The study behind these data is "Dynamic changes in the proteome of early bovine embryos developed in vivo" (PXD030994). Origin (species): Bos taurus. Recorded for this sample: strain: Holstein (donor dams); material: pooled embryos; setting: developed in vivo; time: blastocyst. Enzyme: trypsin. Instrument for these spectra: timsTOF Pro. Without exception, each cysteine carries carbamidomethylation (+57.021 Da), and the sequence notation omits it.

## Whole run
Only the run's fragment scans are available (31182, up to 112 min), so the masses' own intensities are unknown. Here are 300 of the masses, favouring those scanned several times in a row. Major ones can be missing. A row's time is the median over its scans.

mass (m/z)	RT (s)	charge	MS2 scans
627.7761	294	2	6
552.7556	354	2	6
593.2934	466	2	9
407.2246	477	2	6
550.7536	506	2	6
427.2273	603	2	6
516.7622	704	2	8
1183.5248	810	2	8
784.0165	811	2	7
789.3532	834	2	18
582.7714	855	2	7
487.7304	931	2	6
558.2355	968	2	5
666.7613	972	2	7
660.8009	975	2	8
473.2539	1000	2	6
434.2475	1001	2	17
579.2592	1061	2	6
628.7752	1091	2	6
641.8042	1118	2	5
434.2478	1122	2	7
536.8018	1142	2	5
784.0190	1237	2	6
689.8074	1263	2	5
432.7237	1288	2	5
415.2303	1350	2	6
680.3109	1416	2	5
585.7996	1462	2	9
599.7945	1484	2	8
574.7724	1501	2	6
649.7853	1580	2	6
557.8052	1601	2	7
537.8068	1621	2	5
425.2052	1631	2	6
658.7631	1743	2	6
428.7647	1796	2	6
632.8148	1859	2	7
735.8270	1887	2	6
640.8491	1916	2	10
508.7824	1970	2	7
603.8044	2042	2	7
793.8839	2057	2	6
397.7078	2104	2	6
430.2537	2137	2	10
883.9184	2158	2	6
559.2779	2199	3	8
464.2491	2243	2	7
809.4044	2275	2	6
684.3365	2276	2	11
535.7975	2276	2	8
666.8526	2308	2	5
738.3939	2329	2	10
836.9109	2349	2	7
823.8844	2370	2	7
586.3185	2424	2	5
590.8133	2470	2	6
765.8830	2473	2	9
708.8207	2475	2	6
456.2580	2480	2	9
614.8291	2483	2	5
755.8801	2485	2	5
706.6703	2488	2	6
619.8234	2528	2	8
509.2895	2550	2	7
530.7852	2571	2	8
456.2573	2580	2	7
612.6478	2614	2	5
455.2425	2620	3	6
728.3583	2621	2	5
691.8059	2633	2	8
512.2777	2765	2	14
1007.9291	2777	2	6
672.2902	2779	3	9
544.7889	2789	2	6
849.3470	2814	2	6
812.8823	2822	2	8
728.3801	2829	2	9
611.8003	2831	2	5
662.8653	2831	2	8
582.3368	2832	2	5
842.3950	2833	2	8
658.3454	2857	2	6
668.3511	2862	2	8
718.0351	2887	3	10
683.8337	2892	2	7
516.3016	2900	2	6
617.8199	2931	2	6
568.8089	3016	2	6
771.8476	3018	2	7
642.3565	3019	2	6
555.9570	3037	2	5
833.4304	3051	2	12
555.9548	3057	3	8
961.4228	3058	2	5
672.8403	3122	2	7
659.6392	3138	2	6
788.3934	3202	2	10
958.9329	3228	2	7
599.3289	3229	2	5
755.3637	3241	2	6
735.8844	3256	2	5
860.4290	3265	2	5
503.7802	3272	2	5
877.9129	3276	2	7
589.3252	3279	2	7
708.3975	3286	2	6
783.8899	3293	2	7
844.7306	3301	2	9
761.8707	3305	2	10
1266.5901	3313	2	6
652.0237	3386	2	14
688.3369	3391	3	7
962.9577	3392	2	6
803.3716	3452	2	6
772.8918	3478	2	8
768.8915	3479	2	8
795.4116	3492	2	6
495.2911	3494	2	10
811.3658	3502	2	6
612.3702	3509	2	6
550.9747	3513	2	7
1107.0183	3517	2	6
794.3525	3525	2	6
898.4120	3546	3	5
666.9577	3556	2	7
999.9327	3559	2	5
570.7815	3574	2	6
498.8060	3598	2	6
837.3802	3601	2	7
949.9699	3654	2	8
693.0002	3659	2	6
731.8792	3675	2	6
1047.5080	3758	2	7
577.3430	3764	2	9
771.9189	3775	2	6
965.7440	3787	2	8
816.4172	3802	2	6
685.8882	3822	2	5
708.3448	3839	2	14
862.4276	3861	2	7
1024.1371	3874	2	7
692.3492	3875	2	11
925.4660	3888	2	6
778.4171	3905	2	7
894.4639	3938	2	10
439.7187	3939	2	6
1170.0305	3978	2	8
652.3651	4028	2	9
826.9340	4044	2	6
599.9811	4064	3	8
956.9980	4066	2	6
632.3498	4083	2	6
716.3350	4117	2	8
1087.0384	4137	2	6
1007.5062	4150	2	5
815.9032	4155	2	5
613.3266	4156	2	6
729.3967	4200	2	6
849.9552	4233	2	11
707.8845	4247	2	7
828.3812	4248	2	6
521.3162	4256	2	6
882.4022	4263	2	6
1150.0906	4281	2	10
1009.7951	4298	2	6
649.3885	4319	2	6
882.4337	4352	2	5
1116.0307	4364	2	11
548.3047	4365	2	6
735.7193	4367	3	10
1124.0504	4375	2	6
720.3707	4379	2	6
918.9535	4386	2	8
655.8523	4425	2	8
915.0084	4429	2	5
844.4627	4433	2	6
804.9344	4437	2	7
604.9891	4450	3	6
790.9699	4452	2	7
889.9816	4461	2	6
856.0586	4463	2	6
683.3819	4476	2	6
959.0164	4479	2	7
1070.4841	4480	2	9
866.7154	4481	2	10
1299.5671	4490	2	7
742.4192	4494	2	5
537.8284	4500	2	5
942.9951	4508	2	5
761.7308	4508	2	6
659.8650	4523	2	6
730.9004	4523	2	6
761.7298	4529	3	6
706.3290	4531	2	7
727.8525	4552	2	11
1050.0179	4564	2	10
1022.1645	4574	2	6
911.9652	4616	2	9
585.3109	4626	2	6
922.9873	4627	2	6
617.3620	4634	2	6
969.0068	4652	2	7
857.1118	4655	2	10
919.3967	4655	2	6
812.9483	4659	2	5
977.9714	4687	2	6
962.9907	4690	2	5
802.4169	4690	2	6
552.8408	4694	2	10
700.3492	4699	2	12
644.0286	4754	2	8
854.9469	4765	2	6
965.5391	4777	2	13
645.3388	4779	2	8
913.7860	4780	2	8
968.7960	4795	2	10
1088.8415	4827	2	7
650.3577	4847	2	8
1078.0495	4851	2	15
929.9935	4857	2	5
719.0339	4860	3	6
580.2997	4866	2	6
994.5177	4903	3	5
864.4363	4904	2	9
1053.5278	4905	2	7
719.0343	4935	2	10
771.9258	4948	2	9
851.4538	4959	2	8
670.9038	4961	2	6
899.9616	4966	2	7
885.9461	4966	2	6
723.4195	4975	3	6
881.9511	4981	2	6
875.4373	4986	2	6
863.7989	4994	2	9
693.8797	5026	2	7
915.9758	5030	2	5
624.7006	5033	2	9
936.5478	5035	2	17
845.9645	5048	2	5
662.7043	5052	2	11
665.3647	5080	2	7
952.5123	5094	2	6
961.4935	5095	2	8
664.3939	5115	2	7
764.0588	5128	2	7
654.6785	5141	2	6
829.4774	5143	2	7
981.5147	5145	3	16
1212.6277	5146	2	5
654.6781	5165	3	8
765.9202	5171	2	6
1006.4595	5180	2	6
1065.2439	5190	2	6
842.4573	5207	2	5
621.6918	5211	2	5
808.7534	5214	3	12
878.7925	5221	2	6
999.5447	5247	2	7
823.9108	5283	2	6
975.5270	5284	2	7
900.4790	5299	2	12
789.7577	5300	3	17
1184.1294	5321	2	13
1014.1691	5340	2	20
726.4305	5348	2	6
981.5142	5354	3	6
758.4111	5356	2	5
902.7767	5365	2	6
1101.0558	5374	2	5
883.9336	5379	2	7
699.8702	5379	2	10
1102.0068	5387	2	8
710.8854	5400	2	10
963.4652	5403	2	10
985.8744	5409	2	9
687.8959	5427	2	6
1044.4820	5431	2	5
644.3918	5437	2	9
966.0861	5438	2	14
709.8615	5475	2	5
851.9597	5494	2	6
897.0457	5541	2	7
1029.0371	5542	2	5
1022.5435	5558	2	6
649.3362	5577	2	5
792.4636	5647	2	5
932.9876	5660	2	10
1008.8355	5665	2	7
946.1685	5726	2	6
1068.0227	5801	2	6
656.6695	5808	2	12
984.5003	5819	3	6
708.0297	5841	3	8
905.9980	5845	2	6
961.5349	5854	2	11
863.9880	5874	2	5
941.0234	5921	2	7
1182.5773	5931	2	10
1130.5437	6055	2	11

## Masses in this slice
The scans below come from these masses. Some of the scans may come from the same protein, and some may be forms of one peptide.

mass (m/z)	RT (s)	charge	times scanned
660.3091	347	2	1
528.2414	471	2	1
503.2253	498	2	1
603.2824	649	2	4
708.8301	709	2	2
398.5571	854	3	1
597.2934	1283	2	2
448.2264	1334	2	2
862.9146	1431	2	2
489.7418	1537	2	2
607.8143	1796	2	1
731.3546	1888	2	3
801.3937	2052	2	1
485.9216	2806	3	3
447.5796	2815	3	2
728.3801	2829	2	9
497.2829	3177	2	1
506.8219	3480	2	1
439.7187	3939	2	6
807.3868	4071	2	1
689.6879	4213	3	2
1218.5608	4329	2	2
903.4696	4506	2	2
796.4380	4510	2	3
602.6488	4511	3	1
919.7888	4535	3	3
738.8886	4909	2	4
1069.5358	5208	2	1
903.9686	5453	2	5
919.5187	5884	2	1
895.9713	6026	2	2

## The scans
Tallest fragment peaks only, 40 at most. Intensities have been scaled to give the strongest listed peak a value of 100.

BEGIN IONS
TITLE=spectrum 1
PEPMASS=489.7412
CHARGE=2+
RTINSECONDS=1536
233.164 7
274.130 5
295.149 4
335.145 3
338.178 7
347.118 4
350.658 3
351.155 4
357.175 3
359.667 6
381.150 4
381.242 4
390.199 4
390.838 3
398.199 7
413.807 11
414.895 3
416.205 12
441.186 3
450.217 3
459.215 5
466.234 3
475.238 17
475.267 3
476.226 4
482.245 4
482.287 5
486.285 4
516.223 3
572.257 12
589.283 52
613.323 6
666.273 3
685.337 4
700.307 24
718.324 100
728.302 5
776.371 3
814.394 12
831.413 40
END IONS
Proposed peptide: FLENHYR [98%]
From: Complement C3 (C3, Q2UVX4)
Peaks accounted for:
* 338.178 = y2+
* 475.238 = y3+
* 589.283 = y4+
* 295.149 = y4++
* 718.324 = y5+
* 359.667 = y5++
* 831.413 = y6+
* 416.205 = y6++
* 390.199 = b3+
* 572.257 = y4-NH3+
* 700.307 = y5-H2O+
* 350.658 = y5-H2O++
* 351.155 = y5-NH3++
* 814.394 = y6-NH3+
* 233.164 = a2+
* 357.175 = LEN internal
* 381.150 = ENH internal

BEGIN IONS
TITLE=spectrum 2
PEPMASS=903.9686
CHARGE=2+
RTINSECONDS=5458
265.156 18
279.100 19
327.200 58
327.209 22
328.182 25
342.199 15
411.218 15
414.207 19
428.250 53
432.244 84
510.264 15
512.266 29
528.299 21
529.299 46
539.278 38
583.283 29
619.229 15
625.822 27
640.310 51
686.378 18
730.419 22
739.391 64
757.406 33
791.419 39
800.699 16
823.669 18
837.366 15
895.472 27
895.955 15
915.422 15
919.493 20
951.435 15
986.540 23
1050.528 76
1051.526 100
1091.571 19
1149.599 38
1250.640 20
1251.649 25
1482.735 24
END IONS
Proposed peptide: NLVTETVMQM(ox)LVDVAK [99%]
From: Glucose-6-phosphate isomerase (GPI, Q3ZBD7)
Peaks accounted for:
* 432.244 = y4+
* 791.419 = y7+
* 919.493 = y8+
* 1050.528 = y9+
* 1149.599 = y10+
* 1250.640 = y11+
* 625.822 = y11++
* 327.200 = b3+
* 428.250 = b4+
* 757.406 = b7+
* 411.218 = b4-NH3+
* 539.278 = b5-H2O+
* 739.391 = b7-H2O+
* 1051.526 = y9+ M+1
* 1251.649 = y11+ M+1

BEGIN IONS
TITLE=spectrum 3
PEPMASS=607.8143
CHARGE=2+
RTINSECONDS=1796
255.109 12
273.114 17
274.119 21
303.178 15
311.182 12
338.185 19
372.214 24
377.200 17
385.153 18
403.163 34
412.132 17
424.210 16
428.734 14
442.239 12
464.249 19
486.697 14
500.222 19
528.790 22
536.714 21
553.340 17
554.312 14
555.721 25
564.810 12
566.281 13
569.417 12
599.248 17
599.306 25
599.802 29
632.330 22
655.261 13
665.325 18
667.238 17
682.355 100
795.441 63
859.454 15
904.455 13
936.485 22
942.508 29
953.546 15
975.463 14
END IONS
Proposed peptide: SANFIEHLQR [99%]
From: E3 ubiquitin-protein ligase RNF114 (RNF114, Q4U5R4)
Peaks accounted for:
* 303.178 = y2+
* 682.355 = y5+
* 795.441 = y6+
* 942.508 = y7+
* 528.790 = y8++
* 273.114 = b3+
* 665.325 = y5-NH3+
* 255.109 = b3-H2O+
* 403.163 = b4-NH3+
* 599.306 = precursor-NH3++
* 599.802 = precursor-NH3++ M+1

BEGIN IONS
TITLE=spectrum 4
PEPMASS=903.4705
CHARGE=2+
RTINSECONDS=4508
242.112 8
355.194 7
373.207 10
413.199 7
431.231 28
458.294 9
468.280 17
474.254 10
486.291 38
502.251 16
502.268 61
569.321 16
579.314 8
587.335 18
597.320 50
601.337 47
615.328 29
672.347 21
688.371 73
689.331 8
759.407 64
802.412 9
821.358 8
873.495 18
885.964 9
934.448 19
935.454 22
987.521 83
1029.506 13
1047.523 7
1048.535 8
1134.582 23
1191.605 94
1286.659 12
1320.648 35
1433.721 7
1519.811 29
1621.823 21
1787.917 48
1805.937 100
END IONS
Proposed peptide: LATSLEGFDIASVAQQR [99%]
From: Perilipin (PLIN3, Q3SX32)
Peaks accounted for:
* 431.231 = y3+
* 502.268 = y4+
* 601.337 = y5+
* 688.371 = y6+
* 759.407 = y7+
* 987.521 = y9+
* 1134.582 = y10+
* 1191.605 = y11+
* 1320.648 = y12+
* 1433.721 = y13+
* 1621.823 = y15+
* 373.207 = b4+
* 486.291 = b5+
* 615.328 = b6+
* 672.347 = b7+
* 934.448 = b9+
* 1047.523 = b10+
* 802.412 = y15-H2O++
* 355.194 = b4-H2O+
* 468.280 = b5-H2O+
* 597.320 = b6-H2O+
* 1029.506 = b10-H2O+
* 1286.659 = b13-H2O+
* 458.294 = a5+
* 587.335 = a6+
* 1805.937 = precursor+
* 935.454 = b9+ M+1
* 1048.535 = b10+ M+1

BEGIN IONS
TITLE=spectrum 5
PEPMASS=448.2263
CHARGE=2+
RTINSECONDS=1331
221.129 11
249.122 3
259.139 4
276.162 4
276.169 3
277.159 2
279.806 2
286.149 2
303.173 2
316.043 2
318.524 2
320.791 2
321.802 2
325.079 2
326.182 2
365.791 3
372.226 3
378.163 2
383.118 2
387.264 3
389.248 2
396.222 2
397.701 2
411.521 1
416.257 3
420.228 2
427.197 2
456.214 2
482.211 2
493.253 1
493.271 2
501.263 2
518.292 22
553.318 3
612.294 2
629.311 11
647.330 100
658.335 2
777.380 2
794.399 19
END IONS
Proposed peptide: TFEEITR [99%]
From: Solute carrier family 2, facilitated glucose transporter member 3 (SLC2A3, P58352)
Peaks accounted for:
* 276.169 = y2+
* 389.248 = y3+
* 518.292 = y4+
* 647.330 = y5+
* 794.399 = y6+
* 397.701 = y6++
* 249.122 = b2+
* 378.163 = b3+
* 259.139 = y2-NH3+
* 372.226 = y3-NH3+
* 501.263 = y4-NH3+
* 629.311 = y5-H2O+
* 777.380 = y6-NH3+
* 221.129 = a2+

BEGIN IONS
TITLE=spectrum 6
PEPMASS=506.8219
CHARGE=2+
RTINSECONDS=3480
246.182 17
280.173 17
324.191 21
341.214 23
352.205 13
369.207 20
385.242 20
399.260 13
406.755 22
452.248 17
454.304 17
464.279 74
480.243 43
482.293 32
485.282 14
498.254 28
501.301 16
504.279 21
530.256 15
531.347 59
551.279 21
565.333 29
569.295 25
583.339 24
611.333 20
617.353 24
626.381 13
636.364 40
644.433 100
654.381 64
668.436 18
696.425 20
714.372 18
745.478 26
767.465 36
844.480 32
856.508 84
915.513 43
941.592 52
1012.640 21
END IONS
Proposed peptide: ALT(-h2o)TITALVK [85%]; something unlisted [15%]
From: Sphingomyelin phosphodiesterase (SMPD1, Q0VD19)
Peaks accounted for:
* 246.182 = y2+
* 531.347 = y5+
* 644.433 = y6+
* 745.478 = y7+
* 941.592 = y9+
* 369.207 = b4+
* 482.293 = b5+
* 583.339 = b6+
* 654.381 = b7+
* 767.465 = b8+
* 464.279 = b5-H2O+
* 565.333 = b6-H2O+
* 636.364 = b7-H2O+
* 341.214 = a4+
* 626.381 = a7+
* 1012.640 = precursor+
* 385.242 = TALV internal
* 399.260 = ITAL internal

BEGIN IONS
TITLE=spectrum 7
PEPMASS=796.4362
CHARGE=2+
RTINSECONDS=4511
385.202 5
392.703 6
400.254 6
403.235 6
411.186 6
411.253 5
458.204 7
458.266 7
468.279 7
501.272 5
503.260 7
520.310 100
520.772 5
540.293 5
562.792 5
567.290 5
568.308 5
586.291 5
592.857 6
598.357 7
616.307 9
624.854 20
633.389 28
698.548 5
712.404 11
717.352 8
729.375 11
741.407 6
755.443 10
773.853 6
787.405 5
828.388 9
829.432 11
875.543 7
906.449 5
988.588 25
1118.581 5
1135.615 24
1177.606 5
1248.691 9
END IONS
Proposed peptide: ETIIM(ox)NQILPYIK [90%]
From: a variant or close relative of Serine/threonine-protein phosphatase 2A 65 kDa regulatory subunit A alpha isoform (PPP2R1A, Q32PI5)
Peaks accounted for:
* 520.310 = y4+
* 633.389 = y5+
* 988.588 = y8+
* 1135.615 = y9+
* 568.308 = y9++
* 1248.691 = y10+
* 624.854 = y10++
* 1118.581 = y9-NH3+
* 586.291 = b5-H2O+
* 828.388 = b7-H2O+

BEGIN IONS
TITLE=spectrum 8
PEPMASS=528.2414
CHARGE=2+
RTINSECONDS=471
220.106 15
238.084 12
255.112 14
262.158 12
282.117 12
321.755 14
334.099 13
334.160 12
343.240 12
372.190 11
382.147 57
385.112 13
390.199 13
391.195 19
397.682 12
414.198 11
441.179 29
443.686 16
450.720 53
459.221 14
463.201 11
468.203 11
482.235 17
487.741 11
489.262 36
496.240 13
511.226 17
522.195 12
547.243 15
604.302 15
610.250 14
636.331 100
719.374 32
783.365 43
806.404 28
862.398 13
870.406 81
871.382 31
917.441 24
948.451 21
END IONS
Proposed peptide: GQSM(ox)FVENK [99%]
From: G-protein coupled receptor family C group 5 member C (GPRC5C, Q2YDG0)
Peaks accounted for:
* 390.199 = y3+
* 489.262 = y4+
* 636.331 = y5+
* 783.365 = y6+
* 870.406 = y7+
* 372.190 = y3-H2O+
* 806.404 = y7-CH4SO+
* 255.112 = b3-H2O+
* 496.240 = precursor-CH4SO++

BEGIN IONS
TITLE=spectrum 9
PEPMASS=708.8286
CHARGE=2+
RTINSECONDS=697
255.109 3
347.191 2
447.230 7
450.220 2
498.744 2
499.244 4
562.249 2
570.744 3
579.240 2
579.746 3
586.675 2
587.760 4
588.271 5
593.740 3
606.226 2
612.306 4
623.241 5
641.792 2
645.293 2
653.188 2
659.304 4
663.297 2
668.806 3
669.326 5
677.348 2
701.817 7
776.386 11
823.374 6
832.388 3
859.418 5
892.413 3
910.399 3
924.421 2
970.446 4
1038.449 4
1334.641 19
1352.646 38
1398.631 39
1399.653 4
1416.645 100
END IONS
Proposed peptide: ELNHM(ox)LTDTGNR [90%]
From: Protein S100-A16 (S100A16, Q0VCM0)
Peaks accounted for:
* 447.230 = y4+
* 562.249 = y5+
* 663.297 = y6+
* 776.386 = y7+
* 587.760 = y10++
* 970.446 = b8+
* 645.293 = y6-H2O+
* 859.418 = y8-CH4SO+
* 579.240 = y10-NH3++
* 1416.645 = precursor+
* 579.746 = y10-NH3++ M+1

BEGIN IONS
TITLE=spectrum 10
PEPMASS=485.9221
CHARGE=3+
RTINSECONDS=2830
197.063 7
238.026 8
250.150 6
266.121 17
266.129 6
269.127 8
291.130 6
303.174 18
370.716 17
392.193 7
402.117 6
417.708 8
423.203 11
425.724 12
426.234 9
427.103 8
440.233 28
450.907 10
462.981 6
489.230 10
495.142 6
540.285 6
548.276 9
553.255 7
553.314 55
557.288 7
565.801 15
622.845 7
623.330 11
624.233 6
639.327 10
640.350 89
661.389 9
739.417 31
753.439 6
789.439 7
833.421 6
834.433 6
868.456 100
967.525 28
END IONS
Proposed peptide: DPIYVEVSIHQR [99%]
From: Zona pellucida sperm-binding protein 4 (ZP4, Q9BH11)
Peaks accounted for:
* 303.174 = y2+
* 440.233 = y3+
* 553.314 = y4+
* 640.350 = y5+
* 739.417 = y6+
* 868.456 = y7+
* 967.525 = y8+
* 565.801 = y9++
* 489.230 = b4+
* 423.203 = y3-NH3+
* 623.330 = y5-NH3+
* 425.724 = y7-H2O++
* 557.288 = y9-NH3++
* 266.121 = HQ internal

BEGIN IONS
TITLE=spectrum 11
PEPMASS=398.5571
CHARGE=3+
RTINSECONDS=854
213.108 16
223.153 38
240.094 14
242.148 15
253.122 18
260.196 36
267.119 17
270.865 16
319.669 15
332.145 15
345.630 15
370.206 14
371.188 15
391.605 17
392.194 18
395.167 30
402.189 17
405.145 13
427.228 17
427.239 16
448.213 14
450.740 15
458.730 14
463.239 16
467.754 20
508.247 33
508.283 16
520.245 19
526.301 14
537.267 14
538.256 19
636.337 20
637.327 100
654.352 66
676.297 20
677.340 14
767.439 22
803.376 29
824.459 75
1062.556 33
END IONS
Proposed peptide: IQQGIQEHLK [99%]
From: Transducin-like enhancer protein 6 (TLE6, A0AAA9ST08)
Peaks accounted for:
* 260.196 = y2+
* 526.301 = y4+
* 654.352 = y5+
* 767.439 = y6+
* 824.459 = y7+
* 242.148 = b2+
* 370.206 = b3+
* 427.228 = b4+
* 508.283 = y4-H2O+
* 636.337 = y5-H2O+
* 637.327 = y5-NH3+
* 467.754 = y8-H2O++
* 1062.556 = y9-H2O+
* 458.730 = b8-H2O++
* 371.188 = IQE internal
* 395.167 = QEH internal
* 508.247 = IQEH internal

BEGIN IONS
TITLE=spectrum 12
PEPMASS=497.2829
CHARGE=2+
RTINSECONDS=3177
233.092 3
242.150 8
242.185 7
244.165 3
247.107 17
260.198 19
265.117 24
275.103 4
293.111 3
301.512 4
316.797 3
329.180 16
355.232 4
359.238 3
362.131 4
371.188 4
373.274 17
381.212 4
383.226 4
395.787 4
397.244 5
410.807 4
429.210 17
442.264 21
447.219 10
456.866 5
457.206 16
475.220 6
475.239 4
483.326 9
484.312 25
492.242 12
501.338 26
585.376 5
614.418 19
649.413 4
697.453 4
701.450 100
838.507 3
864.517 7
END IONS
Proposed peptide: EYSLQILK [99%]
From: Serine hydroxymethyltransferase, mitochondrial (SHMT2, Q3SZ20)
Peaks accounted for:
* 260.198 = y2+
* 373.274 = y3+
* 501.338 = y4+
* 614.418 = y5+
* 701.450 = y6+
* 864.517 = y7+
* 293.111 = b2+
* 242.185 = y2-H2O+
* 483.326 = y4-H2O+
* 484.312 = y4-NH3+
* 275.103 = b2-H2O+
* 362.131 = b3-H2O+
* 475.220 = b4-H2O+
* 265.117 = a2+
* 242.150 = LQ internal
* 329.180 = SLQ internal
* 355.232 = LQI internal
* 442.264 = SLQI internal
* 492.242 = YSLQ internal

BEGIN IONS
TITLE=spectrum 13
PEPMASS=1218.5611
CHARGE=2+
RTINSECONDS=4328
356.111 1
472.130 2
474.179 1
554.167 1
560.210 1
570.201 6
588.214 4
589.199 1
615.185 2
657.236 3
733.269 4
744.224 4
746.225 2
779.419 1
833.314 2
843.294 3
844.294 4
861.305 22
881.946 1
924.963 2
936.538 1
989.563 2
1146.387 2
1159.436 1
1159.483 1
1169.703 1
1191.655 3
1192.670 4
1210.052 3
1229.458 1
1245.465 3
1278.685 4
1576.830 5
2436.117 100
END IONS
Proposed peptide: EEDDVSGEPEASPSADTTILFVK [60%]; something unlisted [40%]
From: Translocon-associated protein subunit alpha (SSR1, A6QLP7), if the peptide is right
Peaks accounted for:
* 936.538 = y8+
* 1191.655 = y11+
* 1278.685 = y12+
* 924.963 = y18++
* 588.214 = b5+
* 861.305 = b8+
* 1245.465 = b12+
* 989.563 = y9-H2O+
* 779.419 = y15-H2O++
* 356.111 = b3-H2O+
* 570.201 = b5-H2O+
* 657.236 = b6-H2O+
* 843.294 = b8-H2O+
* 833.314 = a8+
* 1210.052 = precursor-NH3++
* 2436.117 = precursor+

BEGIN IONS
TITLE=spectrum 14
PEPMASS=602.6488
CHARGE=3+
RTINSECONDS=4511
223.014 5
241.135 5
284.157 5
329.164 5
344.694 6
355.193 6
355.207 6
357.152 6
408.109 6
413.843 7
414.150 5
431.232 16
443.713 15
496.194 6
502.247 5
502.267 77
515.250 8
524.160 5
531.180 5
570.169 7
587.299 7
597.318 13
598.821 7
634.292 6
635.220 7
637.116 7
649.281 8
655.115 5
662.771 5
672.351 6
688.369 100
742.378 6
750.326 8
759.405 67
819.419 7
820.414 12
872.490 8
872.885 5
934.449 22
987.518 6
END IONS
The same neutral mass as scan 4, in a different charge state and at about the same time. Recurring here: that scan's b7+, b9+, y3+, y4+, y6+, y7+ and y9+.
Proposed peptide: LATSLEGFDIASVAQQR [90%]
From: Perilipin (PLIN3, Q3SX32)
Peaks accounted for:
* 431.232 = y3+
* 502.267 = y4+
* 688.369 = y6+
* 759.405 = y7+
* 872.490 = y8+
* 987.518 = y9+
* 672.351 = b7+
* 819.419 = b8+
* 934.449 = b9+
* 742.378 = y7-NH3+
* 587.299 = y11-H2O++
* 355.193 = b4-H2O+
* 597.318 = b6-H2O+

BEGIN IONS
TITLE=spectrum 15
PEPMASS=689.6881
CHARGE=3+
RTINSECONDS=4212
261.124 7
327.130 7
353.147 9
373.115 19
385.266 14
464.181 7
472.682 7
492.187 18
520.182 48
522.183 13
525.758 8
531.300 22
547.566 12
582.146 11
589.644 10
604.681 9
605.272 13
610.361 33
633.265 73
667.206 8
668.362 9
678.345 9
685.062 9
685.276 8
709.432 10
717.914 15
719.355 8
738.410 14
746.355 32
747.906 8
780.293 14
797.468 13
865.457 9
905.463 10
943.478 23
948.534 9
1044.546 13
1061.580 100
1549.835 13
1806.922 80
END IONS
Proposed peptide: M(ox)IPCDFLIPVQSQHPIR [90%]
From: Glucose-6-phosphate isomerase (GPI, Q3ZBD7)
Peaks accounted for:
* 865.457 = y7+
* 1061.580 = y9+
* 531.300 = y9++
* 717.914 = y12++
* 1549.835 = y13+
* 1806.922 = y15+
* 261.124 = b2+
* 780.293 = b6+
* 1044.546 = y9-NH3+
* 373.115 = PCD internal
* 520.182 = PCDF internal
* 633.265 = PCDFL internal

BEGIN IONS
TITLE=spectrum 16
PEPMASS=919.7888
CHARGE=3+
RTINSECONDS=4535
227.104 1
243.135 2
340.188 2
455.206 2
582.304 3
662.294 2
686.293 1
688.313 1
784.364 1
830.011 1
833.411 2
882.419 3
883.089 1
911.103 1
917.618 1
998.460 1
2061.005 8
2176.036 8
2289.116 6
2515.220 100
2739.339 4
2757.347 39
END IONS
Proposed peptide: IEPELDGSSPVTSHDSSTNGLINFIK [60%]; something unlisted [40%]
From: Glucose-6-phosphate isomerase (GPI, Q3ZBD7), if the peptide is right
Peaks accounted for:
* 2061.005 = y20+
* 2176.036 = y21+
* 2289.116 = y22+
* 2515.220 = y24+
* 243.135 = b2+
* 340.188 = b3+
* 582.304 = b5+
* 2757.347 = precursor+

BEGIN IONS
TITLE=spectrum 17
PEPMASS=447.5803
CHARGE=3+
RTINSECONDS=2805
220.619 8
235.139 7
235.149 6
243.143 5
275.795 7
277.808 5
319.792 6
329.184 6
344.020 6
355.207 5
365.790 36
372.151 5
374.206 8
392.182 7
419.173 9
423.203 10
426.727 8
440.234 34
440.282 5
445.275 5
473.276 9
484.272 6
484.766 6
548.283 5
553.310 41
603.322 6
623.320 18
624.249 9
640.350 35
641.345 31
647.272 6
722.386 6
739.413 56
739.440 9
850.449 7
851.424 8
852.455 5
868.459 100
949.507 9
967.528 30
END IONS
Compared with scan 10, this peptide measures about 115.03 Da lighter. The peaks in common include that scan's y3+, y4+, y5+, y6+, y7+ and y8+. Moved by the same mass: that scan's b4+ to 374.206 (b3+ here).
Proposed peptide: PIYVEVSIHQR [99%]
From: Zona pellucida sperm-binding protein 4 (ZP4, Q9BH11)
Peaks accounted for:
* 440.234 = y3+
* 220.619 = y3++
* 553.310 = y4+
* 640.350 = y5+
* 739.413 = y6+
* 868.459 = y7+
* 967.528 = y8+
* 484.272 = y8++
* 374.206 = b3+
* 473.276 = b4+
* 423.203 = y3-NH3+
* 623.320 = y5-NH3+
* 722.386 = y6-NH3+
* 850.449 = y7-H2O+
* 851.424 = y7-NH3+
* 949.507 = y8-H2O+
* 445.275 = a4+
* 392.182 = YVE internal

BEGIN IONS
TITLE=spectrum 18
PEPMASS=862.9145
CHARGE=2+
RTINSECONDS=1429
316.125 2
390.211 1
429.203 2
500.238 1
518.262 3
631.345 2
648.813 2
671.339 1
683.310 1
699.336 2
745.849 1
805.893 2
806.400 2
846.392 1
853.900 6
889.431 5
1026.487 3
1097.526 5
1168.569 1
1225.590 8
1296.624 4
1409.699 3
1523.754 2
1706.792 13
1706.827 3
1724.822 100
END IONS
Proposed peptide: NSNLAGAAHEELQQSR [99%]
From: Prelamin-A/C (LMNA, A0AAA9SIS5)
Peaks accounted for:
* 390.211 = y3+
* 518.262 = y4+
* 631.345 = y5+
* 889.431 = y7+
* 1026.487 = y8+
* 1097.526 = y9+
* 1168.569 = y10+
* 1225.590 = y11+
* 1296.624 = y12+
* 648.813 = y12++
* 1409.699 = y13+
* 1523.754 = y14+
* 805.893 = y15++
* 316.125 = b3+
* 429.203 = b4+
* 500.238 = b5+
* 699.336 = b8+
* 671.339 = a8+
* 853.900 = precursor-H2O++
* 1724.822 = precursor+
* 806.400 = y15++ M+1

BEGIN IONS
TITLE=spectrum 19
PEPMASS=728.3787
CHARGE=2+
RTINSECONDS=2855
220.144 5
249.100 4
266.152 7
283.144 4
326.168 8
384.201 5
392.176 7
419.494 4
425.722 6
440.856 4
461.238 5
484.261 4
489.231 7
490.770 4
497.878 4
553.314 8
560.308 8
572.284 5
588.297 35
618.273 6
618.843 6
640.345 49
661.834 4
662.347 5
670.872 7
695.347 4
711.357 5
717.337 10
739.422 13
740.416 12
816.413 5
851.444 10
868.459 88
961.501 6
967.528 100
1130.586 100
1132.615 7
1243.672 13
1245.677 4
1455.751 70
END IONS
The same neutral mass as scan 10, at another charge and at about the same time. Shared peaks include scan 10's b4+, y4+, y5+, y6+, y7+ and y8+.
Proposed peptide: DPIYVEVSIHQR [99%]
From: Zona pellucida sperm-binding protein 4 (ZP4, Q9BH11)
Peaks accounted for:
* 553.314 = y4+
* 640.345 = y5+
* 739.422 = y6+
* 868.459 = y7+
* 967.528 = y8+
* 484.261 = y8++
* 1130.586 = y9+
* 1243.672 = y10+
* 670.872 = y11++
* 326.168 = b3+
* 489.231 = b4+
* 588.297 = b5+
* 717.337 = b6+
* 816.413 = b7+
* 851.444 = y7-NH3+
* 425.722 = y7-H2O++
* 662.347 = y11-NH3++
* 461.238 = a4+
* 1455.751 = precursor+
* 392.176 = YVE internal

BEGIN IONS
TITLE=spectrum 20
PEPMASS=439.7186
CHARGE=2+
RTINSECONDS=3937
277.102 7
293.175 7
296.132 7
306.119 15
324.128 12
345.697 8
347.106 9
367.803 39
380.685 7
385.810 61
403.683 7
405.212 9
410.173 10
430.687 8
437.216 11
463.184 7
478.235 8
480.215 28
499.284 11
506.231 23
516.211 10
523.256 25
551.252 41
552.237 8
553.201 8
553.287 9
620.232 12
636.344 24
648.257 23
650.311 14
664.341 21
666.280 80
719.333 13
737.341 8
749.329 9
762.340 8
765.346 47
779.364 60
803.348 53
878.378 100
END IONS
Proposed peptide: none found

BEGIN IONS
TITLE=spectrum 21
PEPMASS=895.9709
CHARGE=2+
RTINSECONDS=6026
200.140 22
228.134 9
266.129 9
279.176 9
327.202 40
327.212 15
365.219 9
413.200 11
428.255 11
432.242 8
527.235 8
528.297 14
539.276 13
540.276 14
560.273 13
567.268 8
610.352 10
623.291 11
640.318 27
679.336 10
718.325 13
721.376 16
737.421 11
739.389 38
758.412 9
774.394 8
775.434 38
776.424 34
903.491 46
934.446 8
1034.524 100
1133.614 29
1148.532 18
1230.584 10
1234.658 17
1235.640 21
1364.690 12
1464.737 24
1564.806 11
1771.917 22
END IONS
Against scan 2, this peptide measures about 16.00 Da lighter. The peaks in common include that scan's b3+, b4+ and y4+. Moved by the same mass: that scan's y7+ to 775.434, y8+ to 903.491, y9+ to 1034.524, y10+ to 1133.614, y11+ to 1234.658.
Proposed peptide: NLVTETVMQMLVDVAK [99%]
From: Glucose-6-phosphate isomerase (GPI, Q3ZBD7)
Peaks accounted for:
* 432.242 = y4+
* 775.434 = y7+
* 903.491 = y8+
* 1034.524 = y9+
* 1133.614 = y10+
* 1234.658 = y11+
* 1464.737 = y13+
* 228.134 = b2+
* 327.202 = b3+
* 428.255 = b4+
* 758.412 = y7-NH3+
* 539.276 = b5-H2O+
* 540.276 = b5-NH3+
* 640.318 = b6-H2O+
* 739.389 = b7-H2O+
* 200.140 = a2+

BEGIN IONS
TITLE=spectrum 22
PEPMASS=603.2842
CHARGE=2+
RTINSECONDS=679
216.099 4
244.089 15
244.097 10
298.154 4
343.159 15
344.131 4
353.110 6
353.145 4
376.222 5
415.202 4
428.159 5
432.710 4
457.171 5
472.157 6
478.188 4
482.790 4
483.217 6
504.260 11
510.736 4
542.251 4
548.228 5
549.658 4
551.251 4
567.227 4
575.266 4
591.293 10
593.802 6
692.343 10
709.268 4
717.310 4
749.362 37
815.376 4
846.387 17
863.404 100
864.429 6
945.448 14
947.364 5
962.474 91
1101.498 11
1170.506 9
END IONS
Proposed peptide: NEVNGTSEDIK [99%]
From: Luc7-like protein 3 (LUC7L3, Q3SX41)
Peaks accounted for:
* 504.260 = y4+
* 591.293 = y5+
* 692.343 = y6+
* 749.362 = y7+
* 863.404 = y8+
* 962.474 = y9+
* 244.089 = b2+
* 343.159 = b3+
* 846.387 = y8-NH3+
* 945.448 = y9-NH3+
* 216.099 = a2+

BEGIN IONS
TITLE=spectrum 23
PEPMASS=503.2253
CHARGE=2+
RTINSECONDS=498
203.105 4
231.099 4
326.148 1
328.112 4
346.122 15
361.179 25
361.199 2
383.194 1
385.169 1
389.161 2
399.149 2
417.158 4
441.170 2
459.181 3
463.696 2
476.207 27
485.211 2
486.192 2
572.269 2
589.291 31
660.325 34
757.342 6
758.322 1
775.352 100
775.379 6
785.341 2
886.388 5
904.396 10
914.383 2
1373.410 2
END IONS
Proposed peptide: TEDAIDGER [99%]
From: Complement C3 (C3, Q2UVX4)
Peaks accounted for:
* 361.179 = y3+
* 476.207 = y4+
* 589.291 = y5+
* 660.325 = y6+
* 775.352 = y7+
* 904.396 = y8+
* 231.099 = b2+
* 346.122 = b3+
* 417.158 = b4+
* 459.181 = y4-NH3+
* 572.269 = y5-NH3+
* 757.342 = y7-H2O+
* 758.322 = y7-NH3+
* 886.388 = y8-H2O+
* 328.112 = b3-H2O+
* 399.149 = b4-H2O+
* 203.105 = a2+

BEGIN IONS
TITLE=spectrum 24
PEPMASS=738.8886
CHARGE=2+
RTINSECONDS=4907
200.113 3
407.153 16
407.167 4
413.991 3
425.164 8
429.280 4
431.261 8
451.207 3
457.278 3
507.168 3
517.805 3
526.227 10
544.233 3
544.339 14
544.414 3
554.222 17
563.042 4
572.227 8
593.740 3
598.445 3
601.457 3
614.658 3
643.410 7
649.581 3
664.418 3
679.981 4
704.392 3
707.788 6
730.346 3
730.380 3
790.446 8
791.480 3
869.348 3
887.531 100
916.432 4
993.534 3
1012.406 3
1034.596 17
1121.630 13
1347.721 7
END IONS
Proposed peptide: EPESFPFVILGNK [99%]
From: small monomeric GTPase (RAB9A, Q08DW1)
Peaks accounted for:
* 431.261 = y4+
* 544.339 = y5+
* 643.410 = y6+
* 887.531 = y8+
* 1034.596 = y9+
* 517.805 = y9++
* 1121.630 = y10+
* 1347.721 = y12+
* 425.164 = b4-H2O+
* 572.227 = b5-H2O+
* 730.380 = precursor-NH3++
* 457.278 = PFVI internal

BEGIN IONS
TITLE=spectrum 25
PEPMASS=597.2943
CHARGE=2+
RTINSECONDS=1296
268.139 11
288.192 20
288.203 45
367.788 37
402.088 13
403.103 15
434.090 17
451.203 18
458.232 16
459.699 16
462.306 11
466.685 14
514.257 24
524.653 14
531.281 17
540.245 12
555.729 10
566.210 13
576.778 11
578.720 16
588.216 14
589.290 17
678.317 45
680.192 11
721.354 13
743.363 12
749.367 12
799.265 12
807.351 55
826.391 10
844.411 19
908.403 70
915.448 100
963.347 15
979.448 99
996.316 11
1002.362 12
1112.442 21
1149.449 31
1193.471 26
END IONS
Proposed peptide: TLATEM(ox)QDLR [99%]
From: Cell cycle and apoptosis regulator 2 (CCAR2, A0AAA9T525)
Peaks accounted for:
* 288.203 = y2+
* 531.281 = y4+
* 678.317 = y5+
* 807.351 = y6+
* 908.403 = y7+
* 979.448 = y8+
* 514.257 = y4-NH3+
* 743.363 = y6-CH4SO+
* 844.411 = y7-CH4SO+
* 915.448 = y8-CH4SO+

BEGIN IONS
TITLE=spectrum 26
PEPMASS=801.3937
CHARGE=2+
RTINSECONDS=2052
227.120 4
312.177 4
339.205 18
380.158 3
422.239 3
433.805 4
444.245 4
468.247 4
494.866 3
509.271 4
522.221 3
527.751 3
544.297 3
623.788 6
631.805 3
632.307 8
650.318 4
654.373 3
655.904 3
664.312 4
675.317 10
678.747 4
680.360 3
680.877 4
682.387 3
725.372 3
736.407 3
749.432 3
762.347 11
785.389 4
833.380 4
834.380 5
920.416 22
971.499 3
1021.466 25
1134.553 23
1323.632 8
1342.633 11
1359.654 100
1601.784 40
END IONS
Proposed peptide: LEPQLTSASEYAHR [99%]
From: Perilipin (PLIN3, Q3SX32)
Peaks accounted for:
* 312.177 = y2+
* 675.317 = y5+
* 762.347 = y6+
* 833.380 = y7+
* 920.416 = y8+
* 1021.466 = y9+
* 1134.553 = y10+
* 631.805 = y11++
* 1359.654 = y12+
* 468.247 = b4+
* 1342.633 = y12-NH3+
* 1601.784 = precursor+

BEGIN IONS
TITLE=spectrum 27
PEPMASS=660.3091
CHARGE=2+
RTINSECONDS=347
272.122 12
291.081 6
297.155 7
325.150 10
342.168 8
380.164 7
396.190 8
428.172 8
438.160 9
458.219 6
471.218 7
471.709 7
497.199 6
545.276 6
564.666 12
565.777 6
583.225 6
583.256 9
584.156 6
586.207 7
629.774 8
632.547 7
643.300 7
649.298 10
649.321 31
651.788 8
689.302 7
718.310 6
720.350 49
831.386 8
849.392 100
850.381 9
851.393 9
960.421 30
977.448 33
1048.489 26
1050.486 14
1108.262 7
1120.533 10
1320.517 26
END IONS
Proposed peptide: EAAAQEAGTDTAGK [90%]
From: Formin like 1 (FMNL1, F1MGX4)
Peaks accounted for:
* 649.321 = y7+
* 720.350 = y8+
* 849.392 = y9+
* 977.448 = y10+
* 1048.489 = y11+
* 272.122 = b3+
* 471.218 = b5+
* 831.386 = y9-H2O+
* 960.421 = y10-NH3+
* 325.150 = b4-H2O+
* 651.788 = precursor-NH3++

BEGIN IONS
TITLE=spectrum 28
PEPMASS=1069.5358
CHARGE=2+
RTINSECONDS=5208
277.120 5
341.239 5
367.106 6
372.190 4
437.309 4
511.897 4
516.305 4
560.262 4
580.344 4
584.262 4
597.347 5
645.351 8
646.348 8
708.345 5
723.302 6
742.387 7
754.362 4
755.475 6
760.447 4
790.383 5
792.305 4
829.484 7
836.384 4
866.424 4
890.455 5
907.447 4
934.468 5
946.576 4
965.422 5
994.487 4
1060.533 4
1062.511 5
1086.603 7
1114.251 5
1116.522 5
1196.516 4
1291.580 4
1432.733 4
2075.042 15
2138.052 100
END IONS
Proposed peptide: FLIEGM(ox)EESGSLALEELVR [90%]
From: Carnosine dipeptidase 1 (CNDP1, F1MWP9)
Peaks accounted for:
* 516.305 = y4+
* 645.351 = y5+
* 829.484 = y7+
* 1086.603 = y10+
* 836.384 = b7+
* 965.422 = b8+
* 1196.516 = b11+
* 1291.580 = b12-H2O+
* 1060.533 = precursor-H2O++
* 2138.052 = precursor+

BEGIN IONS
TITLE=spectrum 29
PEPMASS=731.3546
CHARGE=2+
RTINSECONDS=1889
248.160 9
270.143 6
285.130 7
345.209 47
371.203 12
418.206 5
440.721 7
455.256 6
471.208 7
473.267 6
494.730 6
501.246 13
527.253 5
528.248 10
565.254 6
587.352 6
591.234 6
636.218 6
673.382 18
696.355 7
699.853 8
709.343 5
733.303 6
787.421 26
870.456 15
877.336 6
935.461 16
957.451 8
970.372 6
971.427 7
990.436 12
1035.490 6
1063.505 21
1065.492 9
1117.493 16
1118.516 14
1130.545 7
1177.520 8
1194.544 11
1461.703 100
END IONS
Proposed peptide: GPIMEM(ox)NSIQPTK [99%]
From: Solute carrier family 2, facilitated glucose transporter member 3 (SLC2A3, P58352)
Peaks accounted for:
* 248.160 = y2+
* 345.209 = y3+
* 473.267 = y4+
* 673.382 = y6+
* 787.421 = y7+
* 1063.505 = y9+
* 1194.544 = y10+
* 528.248 = b5+
* 1117.493 = b10+
* 455.256 = y4-H2O+
* 870.456 = y8-CH4SO+
* 1130.545 = y10-CH4SO+
* 1177.520 = y10-NH3+
* 971.427 = b9-H2O+
* 1461.703 = precursor+

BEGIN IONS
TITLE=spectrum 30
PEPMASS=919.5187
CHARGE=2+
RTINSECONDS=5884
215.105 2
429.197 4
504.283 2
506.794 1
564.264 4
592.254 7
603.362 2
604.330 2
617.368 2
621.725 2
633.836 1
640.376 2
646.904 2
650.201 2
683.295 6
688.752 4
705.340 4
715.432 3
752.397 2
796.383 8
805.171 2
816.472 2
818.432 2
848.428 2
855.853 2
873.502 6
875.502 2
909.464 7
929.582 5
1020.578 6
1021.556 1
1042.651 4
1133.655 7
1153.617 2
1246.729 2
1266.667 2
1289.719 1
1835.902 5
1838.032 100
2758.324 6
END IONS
Proposed peptide: DSTIEHLLPLFLAQLK [90%]
From: Serine/threonine-protein phosphatase 2A 65 kDa regulatory subunit A alpha isoform (PPP2R1A, Q32PI5)
Peaks accounted for:
* 929.582 = y8+
* 1042.651 = y9+
* 646.904 = y11++
* 683.295 = b6+
* 796.383 = b7+
* 909.464 = b8+
* 1266.667 = b11+
* 633.836 = b11++
* 1838.032 = precursor+

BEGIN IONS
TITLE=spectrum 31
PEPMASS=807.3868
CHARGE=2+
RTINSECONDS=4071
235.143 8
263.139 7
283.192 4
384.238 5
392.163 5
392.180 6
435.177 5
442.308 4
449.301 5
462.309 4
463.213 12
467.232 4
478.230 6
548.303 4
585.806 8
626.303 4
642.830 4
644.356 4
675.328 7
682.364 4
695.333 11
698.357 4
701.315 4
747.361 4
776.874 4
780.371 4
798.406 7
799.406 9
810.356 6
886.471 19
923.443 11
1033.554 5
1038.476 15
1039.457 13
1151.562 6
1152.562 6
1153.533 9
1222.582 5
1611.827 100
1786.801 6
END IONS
Proposed peptide: VYEAIDLDVEEYR [99%]
From: Carnosine dipeptidase 1 (CNDP1, F1MWP9)
Peaks accounted for:
* 467.232 = y3+
* 695.333 = y5+
* 810.356 = y6+
* 923.443 = y7+
* 1038.476 = y8+
* 1151.562 = y9+
* 1222.582 = y10+
* 263.139 = b2+
* 392.180 = b3+
* 463.213 = b4+
* 235.143 = a2+
* 1152.562 = y9+ M+1

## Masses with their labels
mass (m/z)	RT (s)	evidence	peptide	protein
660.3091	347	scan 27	EAAAQEAGTDTAGK	FMNL1
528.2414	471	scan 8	GQSM(ox)FVENK	GPRC5C
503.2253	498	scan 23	TEDAIDGER	C3
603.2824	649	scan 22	NEVNGTSEDIK	LUC7L3
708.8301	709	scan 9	ELNHM(ox)LTDTGNR	S100A16
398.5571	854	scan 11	IQQGIQEHLK	TLE6
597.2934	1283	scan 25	TLATEM(ox)QDLR	CCAR2
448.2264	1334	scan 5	TFEEITR	SLC2A3
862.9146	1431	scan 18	NSNLAGAAHEELQQSR	LMNA
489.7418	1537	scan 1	FLENHYR	C3
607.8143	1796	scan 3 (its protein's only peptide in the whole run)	SANFIEHLQR	RNF114 (rests on one peptide)
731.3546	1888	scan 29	GPIMEM(ox)NSIQPTK	SLC2A3
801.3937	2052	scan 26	LEPQLTSASEYAHR	PLIN3
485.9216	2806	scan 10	DPIYVEVSIHQR	ZP4
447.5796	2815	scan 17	PIYVEVSIHQR	ZP4
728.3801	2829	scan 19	DPIYVEVSIHQR	ZP4
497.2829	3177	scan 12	EYSLQILK	SHMT2
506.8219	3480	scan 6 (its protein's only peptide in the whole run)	ALT(-h2o)TITALVK	SMPD1 (rests on one peptide)
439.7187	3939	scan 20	unknown	-
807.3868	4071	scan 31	VYEAIDLDVEEYR	CNDP1
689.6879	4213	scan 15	M(ox)IPCDFLIPVQSQHPIR	GPI
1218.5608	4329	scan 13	EEDDVSGEPEASPSADTTILFVK (uncertain)	SSR1, if the peptide is right
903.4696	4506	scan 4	LATSLEGFDIASVAQQR	PLIN3
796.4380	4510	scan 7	ETIIM(ox)NQILPYIK	a variant or close relative of PPP2R1A
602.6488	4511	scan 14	LATSLEGFDIASVAQQR	PLIN3
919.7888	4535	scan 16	IEPELDGSSPVTSHDSSTNGLINFIK (uncertain)	GPI, if the peptide is right
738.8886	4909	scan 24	EPESFPFVILGNK	RAB9A
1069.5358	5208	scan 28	FLIEGM(ox)EESGSLALEELVR	CNDP1
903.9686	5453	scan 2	NLVTETVMQM(ox)LVDVAK	GPI
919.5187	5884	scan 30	DSTIEHLLPLFLAQLK	PPP2R1A
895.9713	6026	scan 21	NLVTETVMQMLVDVAK	GPI

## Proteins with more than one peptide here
- Scans 1 and 23: 2 peptides of Complement C3 (C3, Q2UVX4). These scans cover residues 990-998 and 1174-1180 of its 1661 residues.
- Scans 2, 15 and 21: 2 peptides of Glucose-6-phosphate isomerase (GPI, Q3ZBD7). These scans cover residues 58-73 and 401-417 of its 557 residues. Scan 16 may belong here too.
- Scans 4, 14 and 26: 2 peptides of Perilipin (PLIN3, Q3SX32). These scans cover residues 85-98 and 218-234 of its 438 residues.
- Scans 5 and 29: 2 peptides of Solute carrier family 2, facilitated glucose transporter member 3 (SLC2A3, P58352). These scans cover residues 457-463 and 478-490 of its 494 residues.
- Scans 7 and 30: 2 peptides of Serine/threonine-protein phosphatase 2A 65 kDa regulatory subunit A alpha isoform (PPP2R1A, Q32PI5) or of its close relatives.
- Scans 10, 17 and 19: 2 peptides of Zona pellucida sperm-binding protein 4 (ZP4, Q9BH11). These scans cover residues 344-355 of its 534 residues.
- Scans 28 and 31: 2 peptides of Carnosine dipeptidase 1 (CNDP1, F1MWP9). These scans cover residues 193-211 and 309-321 of its 510 residues.